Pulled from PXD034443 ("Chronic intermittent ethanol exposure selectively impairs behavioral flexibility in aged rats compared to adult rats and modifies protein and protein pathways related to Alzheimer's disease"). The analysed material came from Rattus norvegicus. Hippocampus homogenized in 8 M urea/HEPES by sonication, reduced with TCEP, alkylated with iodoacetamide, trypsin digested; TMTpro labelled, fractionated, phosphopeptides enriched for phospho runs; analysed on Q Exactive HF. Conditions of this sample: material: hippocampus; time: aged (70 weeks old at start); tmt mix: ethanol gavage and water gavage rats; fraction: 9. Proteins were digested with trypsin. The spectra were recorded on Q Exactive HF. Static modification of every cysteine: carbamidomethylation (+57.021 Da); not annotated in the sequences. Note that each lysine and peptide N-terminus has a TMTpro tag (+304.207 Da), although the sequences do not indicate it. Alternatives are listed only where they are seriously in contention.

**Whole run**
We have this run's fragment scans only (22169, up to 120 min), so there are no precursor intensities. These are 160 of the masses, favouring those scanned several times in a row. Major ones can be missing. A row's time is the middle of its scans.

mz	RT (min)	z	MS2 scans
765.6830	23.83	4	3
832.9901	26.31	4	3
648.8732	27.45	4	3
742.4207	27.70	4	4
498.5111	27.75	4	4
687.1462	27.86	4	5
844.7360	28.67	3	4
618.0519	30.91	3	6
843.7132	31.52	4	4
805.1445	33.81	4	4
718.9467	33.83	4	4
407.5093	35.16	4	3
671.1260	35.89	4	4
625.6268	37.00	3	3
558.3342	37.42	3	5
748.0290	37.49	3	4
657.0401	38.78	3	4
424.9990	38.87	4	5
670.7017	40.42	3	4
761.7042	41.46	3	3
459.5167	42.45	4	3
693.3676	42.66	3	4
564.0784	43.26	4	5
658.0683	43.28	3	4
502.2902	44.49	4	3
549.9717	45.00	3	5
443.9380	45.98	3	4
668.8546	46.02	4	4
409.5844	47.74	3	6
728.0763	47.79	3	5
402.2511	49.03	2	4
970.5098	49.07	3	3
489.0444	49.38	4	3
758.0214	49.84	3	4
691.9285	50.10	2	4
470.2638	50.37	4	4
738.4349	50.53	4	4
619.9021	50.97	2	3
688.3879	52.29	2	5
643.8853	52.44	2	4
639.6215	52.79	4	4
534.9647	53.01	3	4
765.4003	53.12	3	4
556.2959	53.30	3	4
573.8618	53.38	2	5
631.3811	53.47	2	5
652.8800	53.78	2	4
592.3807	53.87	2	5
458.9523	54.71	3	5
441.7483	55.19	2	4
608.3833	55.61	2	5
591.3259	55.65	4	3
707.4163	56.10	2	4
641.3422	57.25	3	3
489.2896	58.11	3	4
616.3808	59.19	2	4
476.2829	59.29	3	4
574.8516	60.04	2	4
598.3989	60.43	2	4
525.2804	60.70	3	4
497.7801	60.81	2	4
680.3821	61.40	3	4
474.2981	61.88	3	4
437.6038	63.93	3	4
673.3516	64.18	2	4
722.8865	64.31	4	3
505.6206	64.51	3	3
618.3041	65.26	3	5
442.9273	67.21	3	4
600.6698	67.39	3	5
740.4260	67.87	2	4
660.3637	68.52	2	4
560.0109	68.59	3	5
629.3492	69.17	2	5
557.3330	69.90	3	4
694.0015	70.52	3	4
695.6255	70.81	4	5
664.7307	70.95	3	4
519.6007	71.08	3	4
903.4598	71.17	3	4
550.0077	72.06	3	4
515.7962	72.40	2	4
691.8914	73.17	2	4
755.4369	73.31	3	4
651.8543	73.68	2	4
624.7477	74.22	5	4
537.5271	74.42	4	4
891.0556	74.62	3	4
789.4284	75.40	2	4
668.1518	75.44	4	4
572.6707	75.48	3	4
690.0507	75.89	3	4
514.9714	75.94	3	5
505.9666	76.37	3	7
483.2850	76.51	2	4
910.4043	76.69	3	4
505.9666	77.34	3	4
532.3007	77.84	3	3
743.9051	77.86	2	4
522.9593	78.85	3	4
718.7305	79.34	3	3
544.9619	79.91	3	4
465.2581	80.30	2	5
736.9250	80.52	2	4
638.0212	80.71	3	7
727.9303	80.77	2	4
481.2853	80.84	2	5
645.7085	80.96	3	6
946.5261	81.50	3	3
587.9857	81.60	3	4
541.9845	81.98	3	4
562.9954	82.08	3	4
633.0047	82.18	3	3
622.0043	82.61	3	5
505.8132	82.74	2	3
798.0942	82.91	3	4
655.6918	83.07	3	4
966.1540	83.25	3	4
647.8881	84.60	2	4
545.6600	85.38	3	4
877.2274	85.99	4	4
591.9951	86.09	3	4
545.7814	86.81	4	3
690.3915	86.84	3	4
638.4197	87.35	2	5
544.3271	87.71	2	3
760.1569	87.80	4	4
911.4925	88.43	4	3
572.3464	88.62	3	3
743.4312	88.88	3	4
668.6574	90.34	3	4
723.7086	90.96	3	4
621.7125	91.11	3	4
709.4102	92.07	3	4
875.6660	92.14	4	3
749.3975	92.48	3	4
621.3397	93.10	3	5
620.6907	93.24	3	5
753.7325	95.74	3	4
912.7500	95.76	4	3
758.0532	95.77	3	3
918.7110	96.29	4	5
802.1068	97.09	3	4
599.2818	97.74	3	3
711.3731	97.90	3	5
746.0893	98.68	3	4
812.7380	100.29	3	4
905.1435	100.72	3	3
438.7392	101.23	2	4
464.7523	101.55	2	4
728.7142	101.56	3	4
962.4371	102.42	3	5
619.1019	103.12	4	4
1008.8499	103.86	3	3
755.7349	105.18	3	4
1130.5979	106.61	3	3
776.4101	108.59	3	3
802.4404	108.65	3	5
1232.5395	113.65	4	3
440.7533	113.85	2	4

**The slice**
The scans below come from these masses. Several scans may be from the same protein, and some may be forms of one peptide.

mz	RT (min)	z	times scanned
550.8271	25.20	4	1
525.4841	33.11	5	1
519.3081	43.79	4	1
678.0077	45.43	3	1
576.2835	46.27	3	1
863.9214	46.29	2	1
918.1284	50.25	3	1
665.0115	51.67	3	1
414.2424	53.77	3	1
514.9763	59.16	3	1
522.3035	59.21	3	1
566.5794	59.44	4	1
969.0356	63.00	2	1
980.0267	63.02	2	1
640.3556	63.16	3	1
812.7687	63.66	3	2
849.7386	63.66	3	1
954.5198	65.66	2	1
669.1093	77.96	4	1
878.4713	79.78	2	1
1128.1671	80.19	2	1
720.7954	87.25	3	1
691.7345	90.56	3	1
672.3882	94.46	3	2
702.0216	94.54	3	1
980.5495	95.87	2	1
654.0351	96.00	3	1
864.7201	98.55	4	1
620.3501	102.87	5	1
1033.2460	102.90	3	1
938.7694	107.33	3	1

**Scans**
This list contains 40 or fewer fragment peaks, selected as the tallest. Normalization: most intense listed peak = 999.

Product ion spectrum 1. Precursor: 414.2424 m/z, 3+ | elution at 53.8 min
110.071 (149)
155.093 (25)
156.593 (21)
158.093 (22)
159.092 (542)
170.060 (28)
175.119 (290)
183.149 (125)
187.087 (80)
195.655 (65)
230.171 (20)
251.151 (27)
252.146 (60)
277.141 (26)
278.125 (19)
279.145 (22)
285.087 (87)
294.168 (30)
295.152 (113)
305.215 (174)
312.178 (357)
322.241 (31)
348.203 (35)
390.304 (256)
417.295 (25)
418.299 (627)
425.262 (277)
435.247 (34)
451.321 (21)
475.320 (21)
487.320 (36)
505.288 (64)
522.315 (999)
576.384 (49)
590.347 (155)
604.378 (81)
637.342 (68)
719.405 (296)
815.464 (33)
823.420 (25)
Leading candidate: IWDPIHR
Probability correct: 99%
From: Tripeptidyl-peptidase 2 (Tpp2, Q64560)
Peak identities: 175.12 -> y1 | 312.18 -> y2 | 156.59 -> y2(2+) | 425.26 -> y3 | 522.32 -> y4 | 637.34 -> y5 | 823.42 -> y6 | 418.30 -> b1 | 604.38 -> b2 | 719.41 -> b3 | 158.09 -> y1-17 | 294.17 -> y2-18 | 295.15 -> y2-17 | 505.29 -> y4-17 | 390.30 -> a1 | 576.38 -> a2 | 251.15 -> internal-IH | 348.20 -> internal-PIH | 110.07 -> imm H | 159.09 -> imm W | 305.22 -> tag ion

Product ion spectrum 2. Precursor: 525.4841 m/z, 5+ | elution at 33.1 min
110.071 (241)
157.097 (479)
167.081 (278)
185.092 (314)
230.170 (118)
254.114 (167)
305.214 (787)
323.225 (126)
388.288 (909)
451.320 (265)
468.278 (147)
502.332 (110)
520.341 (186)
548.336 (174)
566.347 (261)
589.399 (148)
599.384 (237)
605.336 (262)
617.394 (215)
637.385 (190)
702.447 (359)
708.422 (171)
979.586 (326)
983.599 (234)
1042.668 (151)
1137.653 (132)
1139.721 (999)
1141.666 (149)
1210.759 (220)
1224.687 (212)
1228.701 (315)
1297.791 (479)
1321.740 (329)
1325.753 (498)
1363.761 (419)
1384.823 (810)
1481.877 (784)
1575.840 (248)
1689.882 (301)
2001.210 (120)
Leading candidate: YHPDKNPDNPEAADK
Probability correct: 99%
From: DnaJ homolog subfamily C member 5 (Dnajc5, P60905)
Peak identities: 451.32 -> y1 | 566.35 -> y2 | 637.39 -> y3 | 708.42 -> y4 | 468.28 -> b1 | 605.34 -> b2 | 1363.76 -> b6 | 1575.84 -> b8 | 1689.88 -> b9 | 548.34 -> y2-18 | 110.07 -> imm H | 305.21 -> tag ion

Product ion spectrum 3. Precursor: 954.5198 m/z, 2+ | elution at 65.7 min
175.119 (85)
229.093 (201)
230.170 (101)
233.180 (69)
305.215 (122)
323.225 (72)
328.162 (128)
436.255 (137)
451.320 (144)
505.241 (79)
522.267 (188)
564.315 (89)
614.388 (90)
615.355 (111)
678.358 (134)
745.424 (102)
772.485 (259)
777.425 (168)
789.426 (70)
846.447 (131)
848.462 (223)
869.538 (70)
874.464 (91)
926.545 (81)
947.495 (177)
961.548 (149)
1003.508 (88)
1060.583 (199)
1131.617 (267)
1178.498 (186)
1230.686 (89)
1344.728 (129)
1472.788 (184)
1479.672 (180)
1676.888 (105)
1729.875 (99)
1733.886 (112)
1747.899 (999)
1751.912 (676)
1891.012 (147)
Leading candidate: MQNVAITGPAVPYSR
Probability correct: 99%
From: E3 ubiquitin-protein ligase (Nedd4a, A6KEM8)
Peak identities: 175.12 -> y1 | 522.27 -> y4 | 789.43 -> y7 | 846.45 -> y8 | 947.50 -> y9 | 1060.58 -> y10 | 1131.62 -> y11 | 1230.69 -> y12 | 1344.73 -> y13 | 1472.79 -> y14 | 436.26 -> b1 | 564.32 -> b2 | 678.36 -> b3 | 777.43 -> b4 | 848.46 -> b5 | 961.55 -> b6 | 505.24 -> y4-17 | 305.22 -> tag ion

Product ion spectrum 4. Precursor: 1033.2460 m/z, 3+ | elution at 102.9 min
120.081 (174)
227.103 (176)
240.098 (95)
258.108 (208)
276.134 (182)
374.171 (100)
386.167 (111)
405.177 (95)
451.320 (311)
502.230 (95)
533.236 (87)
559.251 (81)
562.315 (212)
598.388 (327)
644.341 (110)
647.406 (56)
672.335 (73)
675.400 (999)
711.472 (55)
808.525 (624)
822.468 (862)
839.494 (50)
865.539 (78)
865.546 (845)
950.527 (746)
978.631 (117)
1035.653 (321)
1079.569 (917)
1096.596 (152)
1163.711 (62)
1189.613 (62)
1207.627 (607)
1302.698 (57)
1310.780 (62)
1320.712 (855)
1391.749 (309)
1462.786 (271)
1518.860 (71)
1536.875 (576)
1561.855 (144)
Leading candidate: QEIFQEQLAAVPEFQGLGPLFK
Probability correct: 99%
From: Coatomer subunit gamma-1 (Copg1, Q4AEF8)
Peak identities: 451.32 -> y1 | 598.39 -> y2 | 711.47 -> y3 | 808.53 -> y4 | 865.55 -> y5 | 978.63 -> y6 | 1035.65 -> y7 | 1163.71 -> y8 | 1310.78 -> y9 | 1536.88 -> y11 | 562.32 -> b2 | 675.40 -> b3 | 822.47 -> b4 | 950.53 -> b5 | 1079.57 -> b6 | 1207.63 -> b7 | 1320.71 -> b8 | 1391.75 -> b9 | 1462.79 -> b10 | 1561.86 -> b11 | 1518.86 -> y11-18 | 1189.61 -> b7-18 | 1302.70 -> b8-18 | 647.41 -> a3 | 227.10 -> internal-PE | 240.10 -> internal-QE-18 | 258.11 -> internal-QE | 276.13 -> internal-FQ | 374.17 -> internal-PEF | 386.17 -> internal-QEQ | 405.18 -> internal-FQE | 502.23 -> internal-PEFQ | 533.24 -> internal-FQEQ | 559.25 -> internal-PEFQG | 672.34 -> internal-PEFQGL | 120.08 -> imm F

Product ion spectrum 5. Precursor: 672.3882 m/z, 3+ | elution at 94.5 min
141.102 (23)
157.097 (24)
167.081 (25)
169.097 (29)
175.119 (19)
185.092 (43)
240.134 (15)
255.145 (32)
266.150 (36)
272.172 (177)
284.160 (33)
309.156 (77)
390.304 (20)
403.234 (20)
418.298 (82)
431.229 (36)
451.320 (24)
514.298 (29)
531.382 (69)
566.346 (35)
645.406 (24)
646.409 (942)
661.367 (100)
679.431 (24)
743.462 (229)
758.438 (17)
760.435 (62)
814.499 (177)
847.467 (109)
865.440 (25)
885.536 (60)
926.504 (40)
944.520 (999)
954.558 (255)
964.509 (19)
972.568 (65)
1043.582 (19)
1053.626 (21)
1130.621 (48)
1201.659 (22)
Leading candidate: ILDPAASVPSVFIEPR
Probability correct: 99%
From: KIAA1549 homolog (Kiaa1549, D3Z9D0)
Peak identities: 175.12 -> y1 | 272.17 -> y2 | 514.30 -> y4 | 661.37 -> y5 | 760.44 -> y6 | 847.47 -> y7 | 944.52 -> y8 | 1043.58 -> y9 | 1130.62 -> y10 | 1201.66 -> y11 | 418.30 -> b1 | 531.38 -> b2 | 646.41 -> b3 | 743.46 -> b4 | 814.50 -> b5 | 885.54 -> b6 | 972.57 -> b7 | 255.15 -> y2-17 | 926.50 -> y8-18 | 954.56 -> b7-18 | 1053.63 -> b8-18 | 390.30 -> a1 | 141.10 -> internal-PA-28 | 157.10 -> internal-PS-28 | 167.08 -> internal-PS-18 | 169.10 -> internal-PA | 185.09 -> internal-PS | 240.13 -> internal-PAA | 266.15 -> internal-SVP-18 | 284.16 -> internal-SVP | 431.23 -> internal-PSVF

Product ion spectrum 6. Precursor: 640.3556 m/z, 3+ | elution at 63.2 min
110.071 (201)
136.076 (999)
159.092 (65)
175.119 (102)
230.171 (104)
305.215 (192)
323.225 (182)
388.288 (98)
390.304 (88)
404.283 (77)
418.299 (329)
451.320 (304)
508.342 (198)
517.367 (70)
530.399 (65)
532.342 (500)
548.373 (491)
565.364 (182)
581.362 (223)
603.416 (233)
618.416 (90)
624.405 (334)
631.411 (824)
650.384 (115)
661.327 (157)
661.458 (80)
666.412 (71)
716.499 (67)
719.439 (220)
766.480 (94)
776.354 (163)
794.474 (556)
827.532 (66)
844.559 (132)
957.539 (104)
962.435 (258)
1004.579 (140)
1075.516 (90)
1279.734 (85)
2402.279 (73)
Leading candidate: INVYYNE[-18.0106]ATGGK
Probability correct: 40%
Other possibilities: INVYYNEAT[-18.0106]GGK - 20%
From: Tubulin beta-4B chain (Tubb4b, Q6P9T8), if the peptide is right
Peak identities (best match): 451.32 -> y1 | 508.34 -> y2 | 565.36 -> y3 | 666.41 -> y4 | 418.30 -> b1 | 532.34 -> b2 | 631.41 -> b3 | 794.47 -> b4 | 957.54 -> b5 | 719.44 -> y5-18 | 390.30 -> a1 | 603.42 -> a3 | 766.48 -> a4 | 136.08 -> imm Y | 305.22 -> tag ion

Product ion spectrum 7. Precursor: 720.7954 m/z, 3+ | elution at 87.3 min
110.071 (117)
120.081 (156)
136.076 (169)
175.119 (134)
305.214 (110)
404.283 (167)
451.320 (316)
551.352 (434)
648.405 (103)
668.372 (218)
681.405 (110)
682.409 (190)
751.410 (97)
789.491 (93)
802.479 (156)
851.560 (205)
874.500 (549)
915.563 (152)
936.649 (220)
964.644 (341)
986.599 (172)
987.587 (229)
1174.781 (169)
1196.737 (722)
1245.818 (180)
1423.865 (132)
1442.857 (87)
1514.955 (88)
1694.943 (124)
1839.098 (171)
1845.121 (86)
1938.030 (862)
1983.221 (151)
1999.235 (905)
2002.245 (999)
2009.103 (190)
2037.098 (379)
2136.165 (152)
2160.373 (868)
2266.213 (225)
Leading candidate: KNLPLALSSLVQLR
Probability correct: 99%
From: Alpha-1,3/1,6-mannosyltransferase ALG2 (Alg2, A6KJG8)
Peak identities: 175.12 -> y1 | 802.48 -> y7 | 915.56 -> y8 | 986.60 -> y9 | 1196.74 -> y11 | 1423.87 -> y13 | 851.56 -> b2 | 964.64 -> b3 | 1174.78 -> b5 | 1245.82 -> b6 | 1514.96 -> b9-18 | 936.65 -> a3 | 2160.37 -> precursor | 305.21 -> tag ion

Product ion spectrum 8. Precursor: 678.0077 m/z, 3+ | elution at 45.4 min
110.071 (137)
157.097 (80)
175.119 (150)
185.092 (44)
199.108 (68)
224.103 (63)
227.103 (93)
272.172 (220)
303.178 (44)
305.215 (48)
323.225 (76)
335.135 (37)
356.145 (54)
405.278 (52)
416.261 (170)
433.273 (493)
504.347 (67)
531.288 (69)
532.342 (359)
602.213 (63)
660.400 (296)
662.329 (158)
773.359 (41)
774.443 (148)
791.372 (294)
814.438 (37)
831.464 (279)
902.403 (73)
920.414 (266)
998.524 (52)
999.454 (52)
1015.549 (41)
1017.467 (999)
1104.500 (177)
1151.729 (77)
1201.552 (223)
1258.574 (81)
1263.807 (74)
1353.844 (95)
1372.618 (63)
Leading candidate: QVQNGPSPEEMDIQR
Probability correct: 99%
From: Ena/VASP-like protein (Evl, O08719)
Peak identities: 175.12 -> y1 | 303.18 -> y2 | 416.26 -> y3 | 531.29 -> y4 | 662.33 -> y5 | 791.37 -> y6 | 920.41 -> y7 | 1017.47 -> y8 | 1104.50 -> y9 | 1201.55 -> y10 | 1258.57 -> y11 | 1372.62 -> y12 | 433.27 -> b1 | 532.34 -> b2 | 660.40 -> b3 | 774.44 -> b4 | 831.46 -> b5 | 1015.55 -> b7 | 773.36 -> y6-18 | 902.40 -> y7-18 | 999.45 -> y8-18 | 814.44 -> b5-17 | 998.52 -> b7-17 | 405.28 -> a1 | 504.35 -> a2 | 157.10 -> internal-PS-28 | 185.09 -> internal-PS | 199.11 -> internal-PE-28 | 227.10 -> internal-PE | 356.15 -> internal-PEE | 602.21 -> internal-PEEMD | 305.22 -> tag ion

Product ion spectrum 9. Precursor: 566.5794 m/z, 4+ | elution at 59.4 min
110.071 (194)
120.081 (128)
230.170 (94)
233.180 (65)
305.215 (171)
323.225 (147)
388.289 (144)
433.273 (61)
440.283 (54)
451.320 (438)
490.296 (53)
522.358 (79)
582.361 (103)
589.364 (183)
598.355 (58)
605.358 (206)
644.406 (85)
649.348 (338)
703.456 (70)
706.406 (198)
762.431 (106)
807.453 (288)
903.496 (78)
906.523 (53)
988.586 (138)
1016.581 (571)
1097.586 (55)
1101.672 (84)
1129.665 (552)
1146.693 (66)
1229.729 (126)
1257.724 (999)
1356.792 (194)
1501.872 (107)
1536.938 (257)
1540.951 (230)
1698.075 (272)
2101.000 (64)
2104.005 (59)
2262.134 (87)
Leading candidate: QTDIPNKFEMK
Probability correct: 99%
From: E3 ubiquitin-protein ligase (Nedd4a, A6KEM8)
Peak identities: 451.32 -> y1 | 582.36 -> y2 | 1501.87 -> y7 | 433.27 -> b1 | 649.35 -> b3 | 762.43 -> b4 | 120.08 -> imm F | 305.22 -> tag ion

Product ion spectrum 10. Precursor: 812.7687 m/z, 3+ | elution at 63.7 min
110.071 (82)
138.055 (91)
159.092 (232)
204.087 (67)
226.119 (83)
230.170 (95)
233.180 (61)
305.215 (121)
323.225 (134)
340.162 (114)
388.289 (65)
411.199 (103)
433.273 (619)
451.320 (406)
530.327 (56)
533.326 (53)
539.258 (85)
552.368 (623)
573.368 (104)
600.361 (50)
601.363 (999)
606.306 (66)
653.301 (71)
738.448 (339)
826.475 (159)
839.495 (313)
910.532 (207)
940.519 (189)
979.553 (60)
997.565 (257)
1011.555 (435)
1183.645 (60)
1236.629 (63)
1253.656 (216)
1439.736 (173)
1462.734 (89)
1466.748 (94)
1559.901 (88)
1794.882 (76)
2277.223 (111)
Leading candidate: QPAPQNAQNWSATWTK
Probability correct: 99%
From: Vinexin (Sorbs3, A6HTJ5)
Peak identities: 451.32 -> y1 | 552.37 -> y2 | 738.45 -> y3 | 839.50 -> y4 | 910.53 -> y5 | 997.57 -> y6 | 1183.65 -> y7 | 433.27 -> b1 | 530.33 -> b2 | 601.36 -> b3 | 826.48 -> b5 | 940.52 -> b6 | 1011.56 -> b7 | 1253.66 -> b9 | 1439.74 -> b10 | 979.55 -> y6-18 | 1236.63 -> b9-17 | 573.37 -> a3 | 226.12 -> internal-PQ | 340.16 -> internal-PQN | 411.20 -> internal-APQN | 539.26 -> internal-PQNAQ | 653.30 -> internal-PQNAQN | 159.09 -> imm W | 305.22 -> tag ion

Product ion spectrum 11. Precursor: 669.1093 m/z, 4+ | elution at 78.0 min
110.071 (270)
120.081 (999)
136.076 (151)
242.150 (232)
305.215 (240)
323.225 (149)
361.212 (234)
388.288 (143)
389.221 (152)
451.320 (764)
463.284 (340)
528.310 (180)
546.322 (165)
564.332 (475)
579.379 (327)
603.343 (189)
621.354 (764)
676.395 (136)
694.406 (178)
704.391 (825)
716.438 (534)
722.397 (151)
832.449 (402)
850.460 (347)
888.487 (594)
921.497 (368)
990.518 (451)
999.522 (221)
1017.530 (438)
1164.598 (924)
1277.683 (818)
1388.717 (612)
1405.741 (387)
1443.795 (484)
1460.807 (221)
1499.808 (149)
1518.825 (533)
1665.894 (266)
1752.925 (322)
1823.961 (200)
Leading candidate: GTTGTQASFLQLFEGDHQK
Probability correct: 99%
From: Adenylosuccinate lyase (Adsl, A6HSY1)
Peak identities: 451.32 -> y1 | 579.38 -> y2 | 716.44 -> y3 | 888.49 -> y5 | 1017.53 -> y6 | 1164.60 -> y7 | 1277.68 -> y8 | 1405.74 -> y9 | 1518.83 -> y10 | 1665.89 -> y11 | 1752.93 -> y12 | 1823.96 -> y13 | 463.28 -> b2 | 564.33 -> b3 | 621.35 -> b4 | 722.40 -> b5 | 850.46 -> b6 | 921.50 -> b7 | 999.52 -> y6-18 | 1388.72 -> y9-17 | 546.32 -> b3-18 | 603.34 -> b4-18 | 704.39 -> b5-18 | 832.45 -> b6-18 | 990.52 -> b8-18 | 694.41 -> a5 | 242.15 -> internal-LQ | 389.22 -> internal-FLQ | 110.07 -> imm H | 120.08 -> imm F | 305.22 -> tag ion

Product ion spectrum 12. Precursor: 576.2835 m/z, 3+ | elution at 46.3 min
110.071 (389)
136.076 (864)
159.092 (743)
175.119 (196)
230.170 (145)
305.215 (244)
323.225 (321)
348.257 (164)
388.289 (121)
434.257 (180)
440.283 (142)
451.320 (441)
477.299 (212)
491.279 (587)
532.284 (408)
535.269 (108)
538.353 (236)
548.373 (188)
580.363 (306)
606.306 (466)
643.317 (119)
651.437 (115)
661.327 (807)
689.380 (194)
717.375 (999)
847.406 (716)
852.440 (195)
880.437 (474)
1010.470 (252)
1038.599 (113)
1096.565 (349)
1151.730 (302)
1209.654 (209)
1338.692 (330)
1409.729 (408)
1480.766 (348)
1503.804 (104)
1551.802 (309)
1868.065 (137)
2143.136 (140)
Leading candidate: EGPEYWEQQTR
Probability correct: 99%
From: RT1 class I histocompatibility antigen, AA alpha chain (P16391)
Peak identities: 175.12 -> y1 | 532.28 -> y4 | 661.33 -> y5 | 847.41 -> y6 | 1010.47 -> y7 | 434.26 -> b1 | 491.28 -> b2 | 717.38 -> b4 | 880.44 -> b5 | 643.32 -> y5-18 | 689.38 -> a4 | 852.44 -> a5 | 136.08 -> imm Y | 159.09 -> imm W | 305.22 -> tag ion

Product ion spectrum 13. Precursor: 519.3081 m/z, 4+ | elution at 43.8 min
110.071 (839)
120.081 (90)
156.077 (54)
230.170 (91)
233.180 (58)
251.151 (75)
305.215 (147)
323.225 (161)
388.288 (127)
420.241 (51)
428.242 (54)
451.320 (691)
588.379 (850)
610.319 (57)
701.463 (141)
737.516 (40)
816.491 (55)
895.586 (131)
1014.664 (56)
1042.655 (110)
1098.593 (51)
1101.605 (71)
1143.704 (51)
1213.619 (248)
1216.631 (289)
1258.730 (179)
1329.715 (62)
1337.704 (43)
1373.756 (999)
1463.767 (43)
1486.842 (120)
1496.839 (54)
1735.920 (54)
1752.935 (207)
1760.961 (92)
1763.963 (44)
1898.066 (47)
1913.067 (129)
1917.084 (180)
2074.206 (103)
Leading candidate: KGTFTDDLHK
Probability correct: 99%
From: non-specific serine/threonine protein kinase (Wnk2, A0A0G2KAS8)
Peak identities: 451.32 -> y1 | 588.38 -> y2 | 701.46 -> y3 | 816.49 -> y4 | 1337.70 -> y9 | 737.52 -> b1 | 895.59 -> b3 | 1042.66 -> b4 | 1143.70 -> b5 | 1258.73 -> b6 | 1373.76 -> b7 | 1486.84 -> b8 | 1014.66 -> a4 | 2074.21 -> precursor | 251.15 -> internal-LH | 110.07 -> imm H | 120.08 -> imm F | 305.22 -> tag ion

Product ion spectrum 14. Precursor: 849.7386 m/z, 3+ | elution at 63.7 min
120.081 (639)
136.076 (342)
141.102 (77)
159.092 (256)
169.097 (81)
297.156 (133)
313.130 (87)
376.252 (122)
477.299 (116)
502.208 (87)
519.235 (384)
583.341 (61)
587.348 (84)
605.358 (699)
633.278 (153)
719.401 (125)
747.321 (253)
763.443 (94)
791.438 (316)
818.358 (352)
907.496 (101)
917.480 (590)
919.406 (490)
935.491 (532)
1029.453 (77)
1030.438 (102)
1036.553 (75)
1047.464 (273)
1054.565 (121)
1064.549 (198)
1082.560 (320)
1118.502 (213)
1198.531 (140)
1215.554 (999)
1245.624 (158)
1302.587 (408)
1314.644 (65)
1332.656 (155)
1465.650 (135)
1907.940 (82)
Leading candidate: ATQWGSFYSPAQTANNPCSR
Probability correct: 99%
From: KIAA1549 homolog (Kiaa1549, D3Z9D0)
Peak identities: 519.24 -> y4 | 633.28 -> y5 | 747.32 -> y6 | 818.36 -> y7 | 919.41 -> y8 | 1047.46 -> y9 | 1118.50 -> y10 | 1215.55 -> y11 | 1302.59 -> y12 | 1465.65 -> y13 | 376.25 -> b1 | 477.30 -> b2 | 605.36 -> b3 | 791.44 -> b4 | 935.49 -> b6 | 1082.56 -> b7 | 1245.62 -> b8 | 1332.66 -> b9 | 502.21 -> y4-17 | 1029.45 -> y9-18 | 1030.44 -> y9-17 | 1198.53 -> y11-17 | 587.35 -> b3-18 | 917.48 -> b6-18 | 1064.55 -> b7-18 | 1314.64 -> b9-18 | 763.44 -> a4 | 907.50 -> a6 | 1054.57 -> a7 | 141.10 -> internal-PA-28 | 169.10 -> internal-PA | 297.16 -> internal-PAQ | 120.08 -> imm F | 136.08 -> imm Y | 159.09 -> imm W

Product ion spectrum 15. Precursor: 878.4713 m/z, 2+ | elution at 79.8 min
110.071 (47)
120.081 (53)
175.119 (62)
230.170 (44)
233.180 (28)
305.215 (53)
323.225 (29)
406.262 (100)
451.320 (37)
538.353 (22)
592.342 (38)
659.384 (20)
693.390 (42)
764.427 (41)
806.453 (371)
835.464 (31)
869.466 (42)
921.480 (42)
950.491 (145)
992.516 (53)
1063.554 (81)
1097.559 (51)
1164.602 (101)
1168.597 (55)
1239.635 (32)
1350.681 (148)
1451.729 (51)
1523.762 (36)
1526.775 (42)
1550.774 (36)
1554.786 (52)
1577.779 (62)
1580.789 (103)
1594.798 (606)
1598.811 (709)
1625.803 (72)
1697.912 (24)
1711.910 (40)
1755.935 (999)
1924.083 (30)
Leading candidate: TWTAADFAAQITR
Probability correct: 99%
From: RT1 class I histocompatibility antigen, AA alpha chain (P16391)
Peak identities: 175.12 -> y1 | 659.38 -> y6 | 806.45 -> y7 | 921.48 -> y8 | 992.52 -> y9 | 1063.55 -> y10 | 1164.60 -> y11 | 1350.68 -> y12 | 406.26 -> b1 | 592.34 -> b2 | 693.39 -> b3 | 764.43 -> b4 | 835.46 -> b5 | 950.49 -> b6 | 1097.56 -> b7 | 1168.60 -> b8 | 1239.64 -> b9 | 869.47 -> precursor-18(2+) | 1755.94 -> precursor | 120.08 -> imm F | 305.22 -> tag ion

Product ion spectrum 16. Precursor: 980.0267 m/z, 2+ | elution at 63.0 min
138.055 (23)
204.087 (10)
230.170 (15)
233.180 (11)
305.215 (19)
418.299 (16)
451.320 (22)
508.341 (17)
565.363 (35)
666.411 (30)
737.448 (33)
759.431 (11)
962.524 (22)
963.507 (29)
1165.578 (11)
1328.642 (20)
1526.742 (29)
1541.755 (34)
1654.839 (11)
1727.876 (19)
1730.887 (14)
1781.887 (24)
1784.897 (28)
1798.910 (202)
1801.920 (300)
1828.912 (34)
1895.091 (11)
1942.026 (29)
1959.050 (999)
Leading candidate: INVYYNEATGGK + a sodium ion in place of a proton (+21.982 Da) (site open)
Probability correct: 40%
From: Tubulin beta-4B chain (Tubb4b, Q6P9T8), if the peptide is right
Peak identities: 451.32 -> y1 | 508.34 -> y2 | 565.36 -> y3 | 666.41 -> y4 | 737.45 -> y5 | 1165.58 -> y8 | 1328.64 -> y9 | 1541.76 -> y11 | 418.30 -> b1 | 1959.05 -> precursor | 305.22 -> tag ion

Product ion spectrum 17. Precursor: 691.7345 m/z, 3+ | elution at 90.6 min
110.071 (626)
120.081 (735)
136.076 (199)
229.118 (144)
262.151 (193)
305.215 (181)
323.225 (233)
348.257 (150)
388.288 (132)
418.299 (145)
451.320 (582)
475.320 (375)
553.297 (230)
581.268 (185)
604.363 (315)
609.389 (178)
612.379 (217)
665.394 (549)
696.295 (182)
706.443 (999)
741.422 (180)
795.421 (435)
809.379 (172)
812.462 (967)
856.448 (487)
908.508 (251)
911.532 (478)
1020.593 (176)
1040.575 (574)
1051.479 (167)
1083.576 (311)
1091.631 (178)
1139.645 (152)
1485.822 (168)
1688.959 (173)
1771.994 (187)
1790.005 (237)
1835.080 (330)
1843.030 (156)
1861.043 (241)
Leading candidate: GFGVFVEVVEPGTK
Probability correct: 99%
From: Rap guanine nucleotide exchange factor 6 (Rapgef6, A0A8I6ADK8)
Peak identities: 451.32 -> y1 | 609.39 -> y3 | 706.44 -> y4 | 665.39 -> b4 | 812.46 -> b5 | 911.53 -> b6 | 1040.58 -> b7 | 1139.65 -> b8 | 229.12 -> internal-VE | 120.08 -> imm F | 305.22 -> tag ion

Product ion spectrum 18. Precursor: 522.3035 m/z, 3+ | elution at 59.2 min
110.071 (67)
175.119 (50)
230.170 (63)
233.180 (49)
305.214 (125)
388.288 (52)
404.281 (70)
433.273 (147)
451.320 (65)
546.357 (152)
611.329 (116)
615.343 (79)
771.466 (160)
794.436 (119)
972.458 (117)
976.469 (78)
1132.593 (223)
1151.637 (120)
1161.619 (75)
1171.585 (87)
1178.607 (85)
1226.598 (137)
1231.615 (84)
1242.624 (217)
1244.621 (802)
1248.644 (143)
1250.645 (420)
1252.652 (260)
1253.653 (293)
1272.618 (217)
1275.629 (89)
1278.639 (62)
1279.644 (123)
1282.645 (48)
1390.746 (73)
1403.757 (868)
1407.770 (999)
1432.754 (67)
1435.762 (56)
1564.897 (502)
Leading candidate: unidentified

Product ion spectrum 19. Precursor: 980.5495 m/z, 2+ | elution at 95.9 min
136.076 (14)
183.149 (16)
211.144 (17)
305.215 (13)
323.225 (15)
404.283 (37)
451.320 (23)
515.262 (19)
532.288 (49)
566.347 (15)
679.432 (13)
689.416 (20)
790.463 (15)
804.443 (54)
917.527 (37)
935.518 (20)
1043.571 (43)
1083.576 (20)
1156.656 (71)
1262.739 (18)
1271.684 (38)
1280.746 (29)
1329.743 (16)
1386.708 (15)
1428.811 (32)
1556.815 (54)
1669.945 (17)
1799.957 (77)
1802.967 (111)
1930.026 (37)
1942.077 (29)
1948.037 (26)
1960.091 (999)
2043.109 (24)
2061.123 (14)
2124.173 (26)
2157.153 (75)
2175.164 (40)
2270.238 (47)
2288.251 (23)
Leading candidate: VGLDDLPLMAVPPYR
Probability correct: 99%
From: Tetratricopeptide repeat protein 7B (Ttc7b, A0A8I6A7F1)
Peak identities: 532.29 -> y4 | 1043.57 -> y9 | 1156.66 -> y10 | 1271.68 -> y11 | 1386.71 -> y12 | 1556.82 -> y14 | 404.28 -> b1 | 689.42 -> b4 | 804.44 -> b5 | 917.53 -> b6 | 1329.74 -> b10 | 1428.81 -> b11 | 515.26 -> y4-17 | 1960.09 -> precursor | 136.08 -> imm Y | 305.22 -> tag ion

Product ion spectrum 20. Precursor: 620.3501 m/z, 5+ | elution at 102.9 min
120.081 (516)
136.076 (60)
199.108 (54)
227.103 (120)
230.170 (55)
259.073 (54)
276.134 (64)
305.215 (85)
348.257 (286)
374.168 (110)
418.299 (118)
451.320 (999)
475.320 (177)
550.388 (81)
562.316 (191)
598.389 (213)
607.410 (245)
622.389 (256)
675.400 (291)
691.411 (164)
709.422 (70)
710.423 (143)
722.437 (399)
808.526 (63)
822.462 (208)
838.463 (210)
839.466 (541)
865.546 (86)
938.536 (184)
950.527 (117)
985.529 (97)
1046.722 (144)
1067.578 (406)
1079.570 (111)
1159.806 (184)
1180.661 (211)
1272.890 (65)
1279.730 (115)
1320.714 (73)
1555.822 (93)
Same neutral mass as scan 4, in a different charge state and at about the same time. Shared peaks include that scan's b4, b5, b6, b8, y1, y2, y4 and y5.
Leading candidate: QEIFQEQLAAVPEFQGLGPLFK
Probability correct: 90%
From: Coatomer subunit gamma-1 (Copg1, Q4AEF8)
Peak identities: 451.32 -> y1 | 598.39 -> y2 | 808.53 -> y4 | 865.55 -> y5 | 562.32 -> b2 | 675.40 -> b3 | 822.46 -> b4 | 950.53 -> b5 | 1079.57 -> b6 | 1320.71 -> b8 | 120.08 -> imm F | 305.22 -> tag ion
Further peaks fit a co-eluting peptide: LGFSEVELVQM[+15.9949]VVDGVK, 4+, precursor 619.10. Ions: 475.32 -> b2 | 550.39 -> y2 | 607.41 -> y3 | 622.39 -> b3 | 709.42 -> b4 | 722.44 -> y4 | 838.46 -> b5

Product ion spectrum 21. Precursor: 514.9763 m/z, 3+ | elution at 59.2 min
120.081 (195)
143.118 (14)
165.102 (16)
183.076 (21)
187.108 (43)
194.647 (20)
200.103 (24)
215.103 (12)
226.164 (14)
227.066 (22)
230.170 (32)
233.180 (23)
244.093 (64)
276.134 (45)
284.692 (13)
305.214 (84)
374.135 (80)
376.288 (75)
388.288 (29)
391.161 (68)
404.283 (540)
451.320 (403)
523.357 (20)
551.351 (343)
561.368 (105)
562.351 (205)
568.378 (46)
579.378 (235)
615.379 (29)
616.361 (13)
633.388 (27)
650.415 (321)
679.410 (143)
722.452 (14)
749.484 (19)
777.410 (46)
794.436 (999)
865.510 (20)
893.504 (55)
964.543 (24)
Leading candidate: VFQDVAQK
Probability correct: 99%
From: ArfGAP with GTPase domain, ankyrin repeat and PH domain 1 (Agap1, A0A8I6AWZ3)
Peak identities: 451.32 -> y1 | 226.16 -> y1(2+) | 579.38 -> y2 | 650.42 -> y3 | 749.48 -> y4 | 404.28 -> b1 | 551.35 -> b2 | 679.41 -> b3 | 794.44 -> b4 | 893.50 -> b5 | 964.54 -> b6 | 561.37 -> y2-18 | 562.35 -> y2-17 | 633.39 -> y3-17 | 777.41 -> b4-17 | 376.29 -> a1 | 523.36 -> a2 | 865.51 -> a5 | 187.11 -> internal-DV-28 | 200.10 -> internal-AQ | 215.10 -> internal-DV | 244.09 -> internal-QD | 276.13 -> internal-FQ | 391.16 -> internal-FQD | 120.08 -> imm F | 305.21 -> tag ion

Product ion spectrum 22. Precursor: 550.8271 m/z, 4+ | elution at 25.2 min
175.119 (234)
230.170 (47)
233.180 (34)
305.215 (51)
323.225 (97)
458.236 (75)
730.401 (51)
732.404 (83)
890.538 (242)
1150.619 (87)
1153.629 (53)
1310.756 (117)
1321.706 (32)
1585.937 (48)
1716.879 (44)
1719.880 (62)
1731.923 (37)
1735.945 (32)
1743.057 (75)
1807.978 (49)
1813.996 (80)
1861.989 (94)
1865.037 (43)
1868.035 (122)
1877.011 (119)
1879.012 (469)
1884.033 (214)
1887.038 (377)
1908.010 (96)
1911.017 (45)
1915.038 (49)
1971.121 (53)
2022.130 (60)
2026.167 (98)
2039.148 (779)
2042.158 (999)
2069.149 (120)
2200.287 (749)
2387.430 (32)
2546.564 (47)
Leading candidate: KAASQTDKPADR
Probability correct: 90%
From: Ena/VASP-like protein (Evl, O08719)
Peak identities: 175.12 -> y1 | 458.24 -> y4 | 890.54 -> y5 | 1321.71 -> y9 | 1310.76 -> b7 | 1743.06 -> b8 | 2026.17 -> b11 | 2200.29 -> precursor | 305.22 -> tag ion

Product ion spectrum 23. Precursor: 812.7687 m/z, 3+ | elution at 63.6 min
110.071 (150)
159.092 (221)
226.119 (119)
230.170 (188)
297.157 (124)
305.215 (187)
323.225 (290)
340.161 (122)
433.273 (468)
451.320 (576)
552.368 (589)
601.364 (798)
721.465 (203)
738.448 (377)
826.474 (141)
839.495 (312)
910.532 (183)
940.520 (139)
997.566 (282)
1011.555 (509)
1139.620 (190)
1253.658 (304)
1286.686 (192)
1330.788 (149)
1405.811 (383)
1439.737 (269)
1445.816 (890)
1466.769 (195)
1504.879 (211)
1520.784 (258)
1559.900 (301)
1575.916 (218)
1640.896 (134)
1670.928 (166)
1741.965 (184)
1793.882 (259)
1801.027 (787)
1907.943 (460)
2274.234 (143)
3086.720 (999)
The same precursor as scan 10 and at about the same time. Shared peaks include that scan's b9, b10, y1, y2, y3, y4, y5 and y6.
Leading candidate: QPAPQNAQNWSATWTK
Probability correct: 99%
From: Vinexin (Sorbs3, A6HTJ5)
Peak identities: 451.32 -> y1 | 552.37 -> y2 | 738.45 -> y3 | 839.50 -> y4 | 910.53 -> y5 | 997.57 -> y6 | 433.27 -> b1 | 601.36 -> b3 | 826.47 -> b5 | 940.52 -> b6 | 1011.56 -> b7 | 1139.62 -> b8 | 1253.66 -> b9 | 1439.74 -> b10 | 226.12 -> internal-PQ | 297.16 -> internal-APQ | 340.16 -> internal-PQN | 159.09 -> imm W | 305.22 -> tag ion

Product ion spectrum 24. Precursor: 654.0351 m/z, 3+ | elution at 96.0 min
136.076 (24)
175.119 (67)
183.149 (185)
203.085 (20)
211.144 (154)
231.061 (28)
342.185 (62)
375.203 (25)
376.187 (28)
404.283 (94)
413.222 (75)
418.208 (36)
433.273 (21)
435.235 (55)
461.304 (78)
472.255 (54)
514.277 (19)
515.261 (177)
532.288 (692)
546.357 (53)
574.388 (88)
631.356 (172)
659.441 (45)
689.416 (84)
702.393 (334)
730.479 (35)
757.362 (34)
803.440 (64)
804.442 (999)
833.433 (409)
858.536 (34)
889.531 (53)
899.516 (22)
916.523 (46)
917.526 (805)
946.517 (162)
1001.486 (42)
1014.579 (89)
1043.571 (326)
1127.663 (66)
The same neutral mass as scan 19, in a different charge state and at about the same time. Recurring here: scan 19's b1, b4, b5, b6, y4 and y9.
Leading candidate: VGLDDLPLMAVPPYR
Probability correct: 99%
From: Tetratricopeptide repeat protein 7B (Ttc7b, A0A8I6A7F1)
Peak identities: 175.12 -> y1 | 435.24 -> y3 | 532.29 -> y4 | 631.36 -> y5 | 702.39 -> y6 | 833.43 -> y7 | 946.52 -> y8 | 1043.57 -> y9 | 404.28 -> b1 | 461.30 -> b2 | 574.39 -> b3 | 689.42 -> b4 | 804.44 -> b5 | 917.53 -> b6 | 1014.58 -> b7 | 1127.66 -> b8 | 418.21 -> y3-17 | 514.28 -> y4-18 | 515.26 -> y4-17 | 899.52 -> b6-18 | 889.53 -> a6 | 183.15 -> internal-LP-28 | 203.09 -> internal-MA | 211.14 -> internal-LP | 231.06 -> internal-DD | 342.19 -> internal-PLM | 413.22 -> internal-PLMA | 136.08 -> imm Y

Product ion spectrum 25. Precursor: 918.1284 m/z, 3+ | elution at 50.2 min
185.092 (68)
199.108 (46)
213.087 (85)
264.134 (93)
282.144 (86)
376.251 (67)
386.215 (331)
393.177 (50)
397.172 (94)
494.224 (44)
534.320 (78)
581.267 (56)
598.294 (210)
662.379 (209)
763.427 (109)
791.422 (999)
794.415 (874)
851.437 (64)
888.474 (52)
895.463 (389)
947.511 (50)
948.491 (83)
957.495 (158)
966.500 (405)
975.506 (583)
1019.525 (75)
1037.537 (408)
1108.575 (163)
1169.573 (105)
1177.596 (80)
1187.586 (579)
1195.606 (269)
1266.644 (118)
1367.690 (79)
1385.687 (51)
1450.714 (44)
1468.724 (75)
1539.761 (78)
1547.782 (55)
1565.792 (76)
Leading candidate: AGTQEPSPDPTTASAAATPVPDGGPR
Probability correct: 99%
From: non-specific serine/threonine protein kinase (Wnk2, A0A0G2KAS8)
Peak identities: 386.22 -> y4 | 598.29 -> y6 | 794.42 -> y8 | 895.46 -> y9 | 966.50 -> y10 | 1037.54 -> y11 | 1108.58 -> y12 | 1195.61 -> y13 | 1266.64 -> y14 | 1367.69 -> y15 | 1565.79 -> y17 | 376.25 -> b1 | 534.32 -> b3 | 662.38 -> b4 | 791.42 -> b5 | 888.47 -> b6 | 975.51 -> b7 | 1187.59 -> b9 | 1385.69 -> b11 | 581.27 -> y6-17 | 948.49 -> y10-18 | 1019.53 -> y11-18 | 1177.60 -> y13-18 | 1547.78 -> y17-18 | 957.50 -> b7-18 | 1169.57 -> b9-18 | 1539.76 -> b13-18 | 763.43 -> a5 | 947.51 -> a7 | 185.09 -> internal-PS | 199.11 -> internal-PT | 213.09 -> internal-PD | 264.13 -> internal-PSP-18 | 282.14 -> internal-PSP | 397.17 -> internal-PSPD | 494.22 -> internal-PSPDP

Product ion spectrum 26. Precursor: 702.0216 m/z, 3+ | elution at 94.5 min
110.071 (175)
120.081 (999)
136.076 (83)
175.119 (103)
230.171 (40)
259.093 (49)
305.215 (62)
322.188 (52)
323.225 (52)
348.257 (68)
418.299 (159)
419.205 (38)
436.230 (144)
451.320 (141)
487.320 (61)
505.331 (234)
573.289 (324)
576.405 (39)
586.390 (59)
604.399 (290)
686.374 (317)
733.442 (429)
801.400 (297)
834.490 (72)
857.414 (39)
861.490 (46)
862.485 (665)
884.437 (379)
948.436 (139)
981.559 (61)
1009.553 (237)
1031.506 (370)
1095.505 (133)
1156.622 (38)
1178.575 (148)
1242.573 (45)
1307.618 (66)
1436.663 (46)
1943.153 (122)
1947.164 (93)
Leading candidate: LSVEEFFM[+15.9949]DLHNFR
Probability correct: 99%
From: Protein diaphanous homolog 1 (Diaph1, F1M775)
Peak identities: 175.12 -> y1 | 322.19 -> y2 | 436.23 -> y3 | 573.29 -> y4 | 686.37 -> y5 | 801.40 -> y6 | 948.44 -> y7 | 1095.51 -> y8 | 1242.57 -> y9 | 418.30 -> b1 | 505.33 -> b2 | 604.40 -> b3 | 733.44 -> b4 | 862.49 -> b5 | 1009.55 -> b6 | 1156.62 -> b7 | 419.21 -> y3-17 | 884.44 -> y7-64 | 1031.51 -> y8-64 | 1178.58 -> y9-64 | 1307.62 -> y10-64 | 1436.66 -> y11-64 | 487.32 -> b2-18 | 586.39 -> b3-18 | 576.41 -> a3 | 834.49 -> a5 | 981.56 -> a6 | 259.09 -> internal-EE | 110.07 -> imm H | 120.08 -> imm F | 305.22 -> tag ion

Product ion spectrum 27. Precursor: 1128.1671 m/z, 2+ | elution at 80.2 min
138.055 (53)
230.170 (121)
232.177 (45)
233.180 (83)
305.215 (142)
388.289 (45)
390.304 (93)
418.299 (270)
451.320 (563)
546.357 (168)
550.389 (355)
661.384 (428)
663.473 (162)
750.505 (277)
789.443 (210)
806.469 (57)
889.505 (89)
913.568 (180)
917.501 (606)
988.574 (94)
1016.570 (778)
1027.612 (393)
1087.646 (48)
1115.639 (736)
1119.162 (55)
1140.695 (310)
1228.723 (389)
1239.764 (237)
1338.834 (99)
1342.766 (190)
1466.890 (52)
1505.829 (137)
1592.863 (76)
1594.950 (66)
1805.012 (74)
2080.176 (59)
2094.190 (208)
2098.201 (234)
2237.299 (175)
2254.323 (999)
Leading candidate: LQDQQVVINYSIVK
Probability correct: 99%
From: Ena/VASP-like protein (Evl, O08719)
Peak identities: 451.32 -> y1 | 550.39 -> y2 | 663.47 -> y3 | 750.51 -> y4 | 913.57 -> y5 | 1027.61 -> y6 | 1140.70 -> y7 | 1239.76 -> y8 | 1338.83 -> y9 | 1466.89 -> y10 | 1594.95 -> y11 | 418.30 -> b1 | 546.36 -> b2 | 661.38 -> b3 | 789.44 -> b4 | 917.50 -> b5 | 1016.57 -> b6 | 1115.64 -> b7 | 1228.72 -> b8 | 1342.77 -> b9 | 1505.83 -> b10 | 1592.86 -> b11 | 1805.01 -> b13 | 390.30 -> a1 | 889.51 -> a5 | 988.57 -> a6 | 1087.65 -> a7 | 1119.16 -> precursor-18(2+) | 305.22 -> tag ion

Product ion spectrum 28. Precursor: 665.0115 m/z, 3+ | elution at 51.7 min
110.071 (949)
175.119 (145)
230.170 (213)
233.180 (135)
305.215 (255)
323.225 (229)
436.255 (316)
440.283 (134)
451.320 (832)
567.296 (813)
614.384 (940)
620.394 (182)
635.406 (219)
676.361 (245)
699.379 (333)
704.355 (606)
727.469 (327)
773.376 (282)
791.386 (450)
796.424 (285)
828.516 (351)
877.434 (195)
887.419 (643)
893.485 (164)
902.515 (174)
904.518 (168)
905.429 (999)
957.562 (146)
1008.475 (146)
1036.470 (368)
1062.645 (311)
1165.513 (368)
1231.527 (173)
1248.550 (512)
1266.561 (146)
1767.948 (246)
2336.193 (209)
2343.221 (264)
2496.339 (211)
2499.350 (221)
Leading candidate: MMHSNMETLYK
Probability correct: 99%
From: Protein diaphanous homolog 1 (Diaph1, F1M775)
Peak identities: 451.32 -> y1 | 614.38 -> y2 | 727.47 -> y3 | 828.52 -> y4 | 957.56 -> y5 | 436.26 -> b1 | 567.30 -> b2 | 704.36 -> b3 | 791.39 -> b4 | 905.43 -> b5 | 1036.47 -> b6 | 1165.51 -> b7 | 1266.56 -> b8 | 773.38 -> b4-18 | 887.42 -> b5-18 | 1248.55 -> b8-18 | 676.36 -> a3 | 877.43 -> a5 | 1008.48 -> a6 | 110.07 -> imm H | 305.22 -> tag ion

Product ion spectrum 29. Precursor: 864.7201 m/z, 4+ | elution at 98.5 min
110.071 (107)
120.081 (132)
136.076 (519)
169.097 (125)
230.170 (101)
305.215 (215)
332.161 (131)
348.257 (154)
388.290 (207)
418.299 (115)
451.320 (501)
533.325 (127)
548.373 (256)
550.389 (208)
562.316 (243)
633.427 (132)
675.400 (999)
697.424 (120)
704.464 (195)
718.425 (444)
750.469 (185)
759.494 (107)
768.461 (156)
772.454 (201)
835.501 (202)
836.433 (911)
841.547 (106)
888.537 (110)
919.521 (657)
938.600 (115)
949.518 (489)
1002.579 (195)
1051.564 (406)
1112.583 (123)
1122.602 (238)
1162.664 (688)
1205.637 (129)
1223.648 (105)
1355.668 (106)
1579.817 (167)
Leading candidate: LDSTDIYNELKETYPAYLPLYVAR
Probability correct: 90%
From: Tripeptidyl-peptidase 2 (Tpp2, Q64560)
Peak identities: 718.43 -> y6 | 1162.66 -> y10 | 418.30 -> b1 | 533.33 -> b2 | 836.43 -> b5 | 949.52 -> b6 | 1112.58 -> b7 | 1355.67 -> b9 | 332.16 -> internal-YPA | 136.08 -> imm Y | 305.22 -> tag ion

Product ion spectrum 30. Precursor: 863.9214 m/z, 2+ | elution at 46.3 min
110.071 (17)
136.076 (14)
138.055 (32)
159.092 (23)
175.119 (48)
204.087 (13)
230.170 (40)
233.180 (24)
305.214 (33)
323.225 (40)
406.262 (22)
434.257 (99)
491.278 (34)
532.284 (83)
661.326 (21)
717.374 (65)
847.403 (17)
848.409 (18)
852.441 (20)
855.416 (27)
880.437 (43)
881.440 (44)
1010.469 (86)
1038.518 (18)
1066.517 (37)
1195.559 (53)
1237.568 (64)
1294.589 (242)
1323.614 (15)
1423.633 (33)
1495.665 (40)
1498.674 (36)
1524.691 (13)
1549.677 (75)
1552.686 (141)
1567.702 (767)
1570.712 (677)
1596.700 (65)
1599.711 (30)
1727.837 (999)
Same neutral mass as scan 12, at another charge and at about the same time. The peaks in common include scan 12's b2, b4, b5, y1, y4, y5, y6 and y7.
Leading candidate: EGPEYWEQQTR
Probability correct: 99%
From: RT1 class I histocompatibility antigen, AA alpha chain (P16391)
Peak identities: 175.12 -> y1 | 532.28 -> y4 | 661.33 -> y5 | 847.40 -> y6 | 1010.47 -> y7 | 434.26 -> b1 | 491.28 -> b2 | 717.37 -> b4 | 880.44 -> b5 | 1066.52 -> b6 | 1195.56 -> b7 | 1323.61 -> b8 | 406.26 -> a1 | 852.44 -> a5 | 1038.52 -> a6 | 855.42 -> precursor-17(2+) | 136.08 -> imm Y | 159.09 -> imm W | 305.21 -> tag ion | 848.41 -> y6 isotope | 881.44 -> b5 isotope

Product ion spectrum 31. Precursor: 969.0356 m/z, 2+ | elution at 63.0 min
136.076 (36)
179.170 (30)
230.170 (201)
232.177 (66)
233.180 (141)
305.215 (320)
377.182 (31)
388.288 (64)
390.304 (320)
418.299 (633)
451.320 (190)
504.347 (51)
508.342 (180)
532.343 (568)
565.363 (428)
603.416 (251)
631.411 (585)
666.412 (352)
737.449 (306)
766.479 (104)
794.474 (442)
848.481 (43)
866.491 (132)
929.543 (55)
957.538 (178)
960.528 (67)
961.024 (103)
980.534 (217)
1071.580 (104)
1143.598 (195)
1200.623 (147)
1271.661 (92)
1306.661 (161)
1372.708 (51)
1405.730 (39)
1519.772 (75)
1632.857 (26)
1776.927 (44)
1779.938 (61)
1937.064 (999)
Leading candidate: INVYYNEATGGK
Probability correct: 99%
From: Tubulin beta-4B chain (Tubb4b, Q6P9T8)
Peak identities: 451.32 -> y1 | 508.34 -> y2 | 565.36 -> y3 | 666.41 -> y4 | 737.45 -> y5 | 866.49 -> y6 | 980.53 -> y7 | 1143.60 -> y8 | 1306.66 -> y9 | 1405.73 -> y10 | 1519.77 -> y11 | 418.30 -> b1 | 532.34 -> b2 | 631.41 -> b3 | 794.47 -> b4 | 957.54 -> b5 | 1071.58 -> b6 | 1200.62 -> b7 | 1271.66 -> b8 | 1372.71 -> b9 | 848.48 -> y6-18 | 390.30 -> a1 | 504.35 -> a2 | 603.42 -> a3 | 766.48 -> a4 | 929.54 -> a5 | 960.53 -> precursor-17(2+) | 1937.06 -> precursor | 377.18 -> internal-NVY | 136.08 -> imm Y | 305.22 -> tag ion | 961.02 -> precursor-17(2+) isotope

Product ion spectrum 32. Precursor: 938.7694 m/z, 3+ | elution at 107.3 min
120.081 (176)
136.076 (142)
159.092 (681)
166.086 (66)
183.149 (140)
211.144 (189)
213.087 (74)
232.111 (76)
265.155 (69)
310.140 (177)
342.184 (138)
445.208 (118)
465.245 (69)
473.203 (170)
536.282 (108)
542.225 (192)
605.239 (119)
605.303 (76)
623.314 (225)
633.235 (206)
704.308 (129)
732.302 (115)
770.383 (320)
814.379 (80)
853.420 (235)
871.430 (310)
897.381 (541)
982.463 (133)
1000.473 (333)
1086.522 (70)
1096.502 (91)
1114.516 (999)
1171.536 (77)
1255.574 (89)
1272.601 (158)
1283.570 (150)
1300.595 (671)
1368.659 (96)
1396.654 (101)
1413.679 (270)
Leading candidate: CASFTENWLPIMYPPDYCVF
Probability correct: 99%
From: Tripeptidyl-peptidase 2 (Tpp2, Q64560)
Peak identities: 166.09 -> y1 | 265.16 -> y2 | 897.38 -> y7 | 465.25 -> b1 | 536.28 -> b2 | 623.31 -> b3 | 770.38 -> b4 | 871.43 -> b5 | 1000.47 -> b6 | 1114.52 -> b7 | 1300.60 -> b8 | 1413.68 -> b9 | 605.30 -> b3-18 | 853.42 -> b5-18 | 982.46 -> b6-18 | 1096.50 -> b7-18 | 1283.57 -> b8-17 | 1396.65 -> b9-17 | 1086.52 -> a7 | 1272.60 -> a8 | 183.15 -> internal-LP-28 | 211.14 -> internal-LP | 213.09 -> internal-PD | 310.14 -> internal-PPD | 342.18 -> internal-PIM | 473.20 -> internal-YPPD | 633.24 -> internal-PPDYC | 732.30 -> internal-PPDYCV | 120.08 -> imm F | 136.08 -> imm Y | 159.09 -> imm W

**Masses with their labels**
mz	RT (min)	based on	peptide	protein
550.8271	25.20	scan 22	KAASQTDKPADR	Evl
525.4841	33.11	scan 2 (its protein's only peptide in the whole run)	YHPDKNPDNPEAADK	Dnajc5 (rests on one peptide)
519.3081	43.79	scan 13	KGTFTDDLHK	Wnk2
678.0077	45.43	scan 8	QVQNGPSPEEMDIQR	Evl
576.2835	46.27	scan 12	EGPEYWEQQTR	RT1 class I histocompatibility antigen, AA alpha chain (P16391)
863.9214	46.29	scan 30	EGPEYWEQQTR	RT1 class I histocompatibility antigen, AA alpha chain (P16391)
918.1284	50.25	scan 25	AGTQEPSPDPTTASAAATPVPDGGPR	Wnk2
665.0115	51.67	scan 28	MMHSNMETLYK	Diaph1
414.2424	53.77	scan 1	IWDPIHR	Tpp2
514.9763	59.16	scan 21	VFQDVAQK	Agap1
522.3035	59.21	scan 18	unknown	-
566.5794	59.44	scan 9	QTDIPNKFEMK	Nedd4a
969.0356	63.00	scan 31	INVYYNEATGGK	Tubb4b
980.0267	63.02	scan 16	INVYYNEATGGK plus a sodium ion in place of a proton (+21.982 Da), site not determined (only a guess)	Tubb4b, if the peptide is right
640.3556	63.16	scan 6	INVYYNE[-18.0106]ATGGK (only a guess)	Tubb4b, if the peptide is right
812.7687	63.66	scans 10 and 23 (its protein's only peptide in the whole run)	QPAPQNAQNWSATWTK	Sorbs3 (rests on one peptide)
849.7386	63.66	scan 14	ATQWGSFYSPAQTANNPCSR	KIAA1549 homolog (D3Z9D0)
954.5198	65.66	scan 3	MQNVAITGPAVPYSR	Nedd4a
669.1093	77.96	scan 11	GTTGTQASFLQLFEGDHQK	Adsl
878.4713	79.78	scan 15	TWTAADFAAQITR	RT1 class I histocompatibility antigen, AA alpha chain (P16391)
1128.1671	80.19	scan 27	LQDQQVVINYSIVK	Evl
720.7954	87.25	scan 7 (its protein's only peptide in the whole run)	KNLPLALSSLVQLR	Alg2 (rests on one peptide)
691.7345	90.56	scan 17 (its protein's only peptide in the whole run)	GFGVFVEVVEPGTK	Rapgef6 (rests on one peptide)
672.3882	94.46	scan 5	ILDPAASVPSVFIEPR	KIAA1549 homolog (D3Z9D0)
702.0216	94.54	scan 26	LSVEEFFM[+15.9949]DLHNFR	Diaph1
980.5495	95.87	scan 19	VGLDDLPLMAVPPYR	Ttc7b
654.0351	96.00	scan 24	VGLDDLPLMAVPPYR	Ttc7b
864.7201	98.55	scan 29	LDSTDIYNELKETYPAYLPLYVAR	Tpp2
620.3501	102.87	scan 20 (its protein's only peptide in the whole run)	QEIFQEQLAAVPEFQGLGPLFK	Copg1 (rests on one peptide)
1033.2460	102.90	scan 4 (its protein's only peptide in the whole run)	QEIFQEQLAAVPEFQGLGPLFK	Copg1 (rests on one peptide)
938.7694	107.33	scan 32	CASFTENWLPIMYPPDYCVF	Tpp2

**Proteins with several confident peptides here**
- Scans 1, 29 and 32: 3 peptides of Tripeptidyl-peptidase 2 (Tpp2, Q64560). These scans cover residues 137-143, 1036-1059 and 1230-1249 of its 1249 residues.
- Scans 3 and 9: 2 peptides of E3 ubiquitin-protein ligase (Nedd4a, A6KEM8). These scans cover residues 385-399 and 415-425 of its 779 residues.
- Scans 5 and 14: 2 peptides of KIAA1549 homolog (Kiaa1549, D3Z9D0). These scans cover residues 1561-1576 and 1717-1736 of its 1937 residues.
- Scans 8, 22 and 27: 3 peptides of Ena/VASP-like protein (Evl, O08719). These scans cover residues 60-73, 130-144 and 284-295 of its 420 residues.
- Scans 12, 15 and 30: 2 peptides of RT1 class I histocompatibility antigen, AA alpha chain (P16391). These scans cover residues 79-89 and 156-168 of its 371 residues.
- Scans 13 and 25: 2 peptides of non-specific serine/threonine protein kinase (Wnk2, A0A0G2KAS8). These scans cover residues 119-144 and 2060-2069 of its 2153 residues.
- Scans 26 and 28: 2 peptides of Protein diaphanous homolog 1 (Diaph1, F1M775). These scans cover residues 1099-1109 and 1122-1135 of its 1265 residues.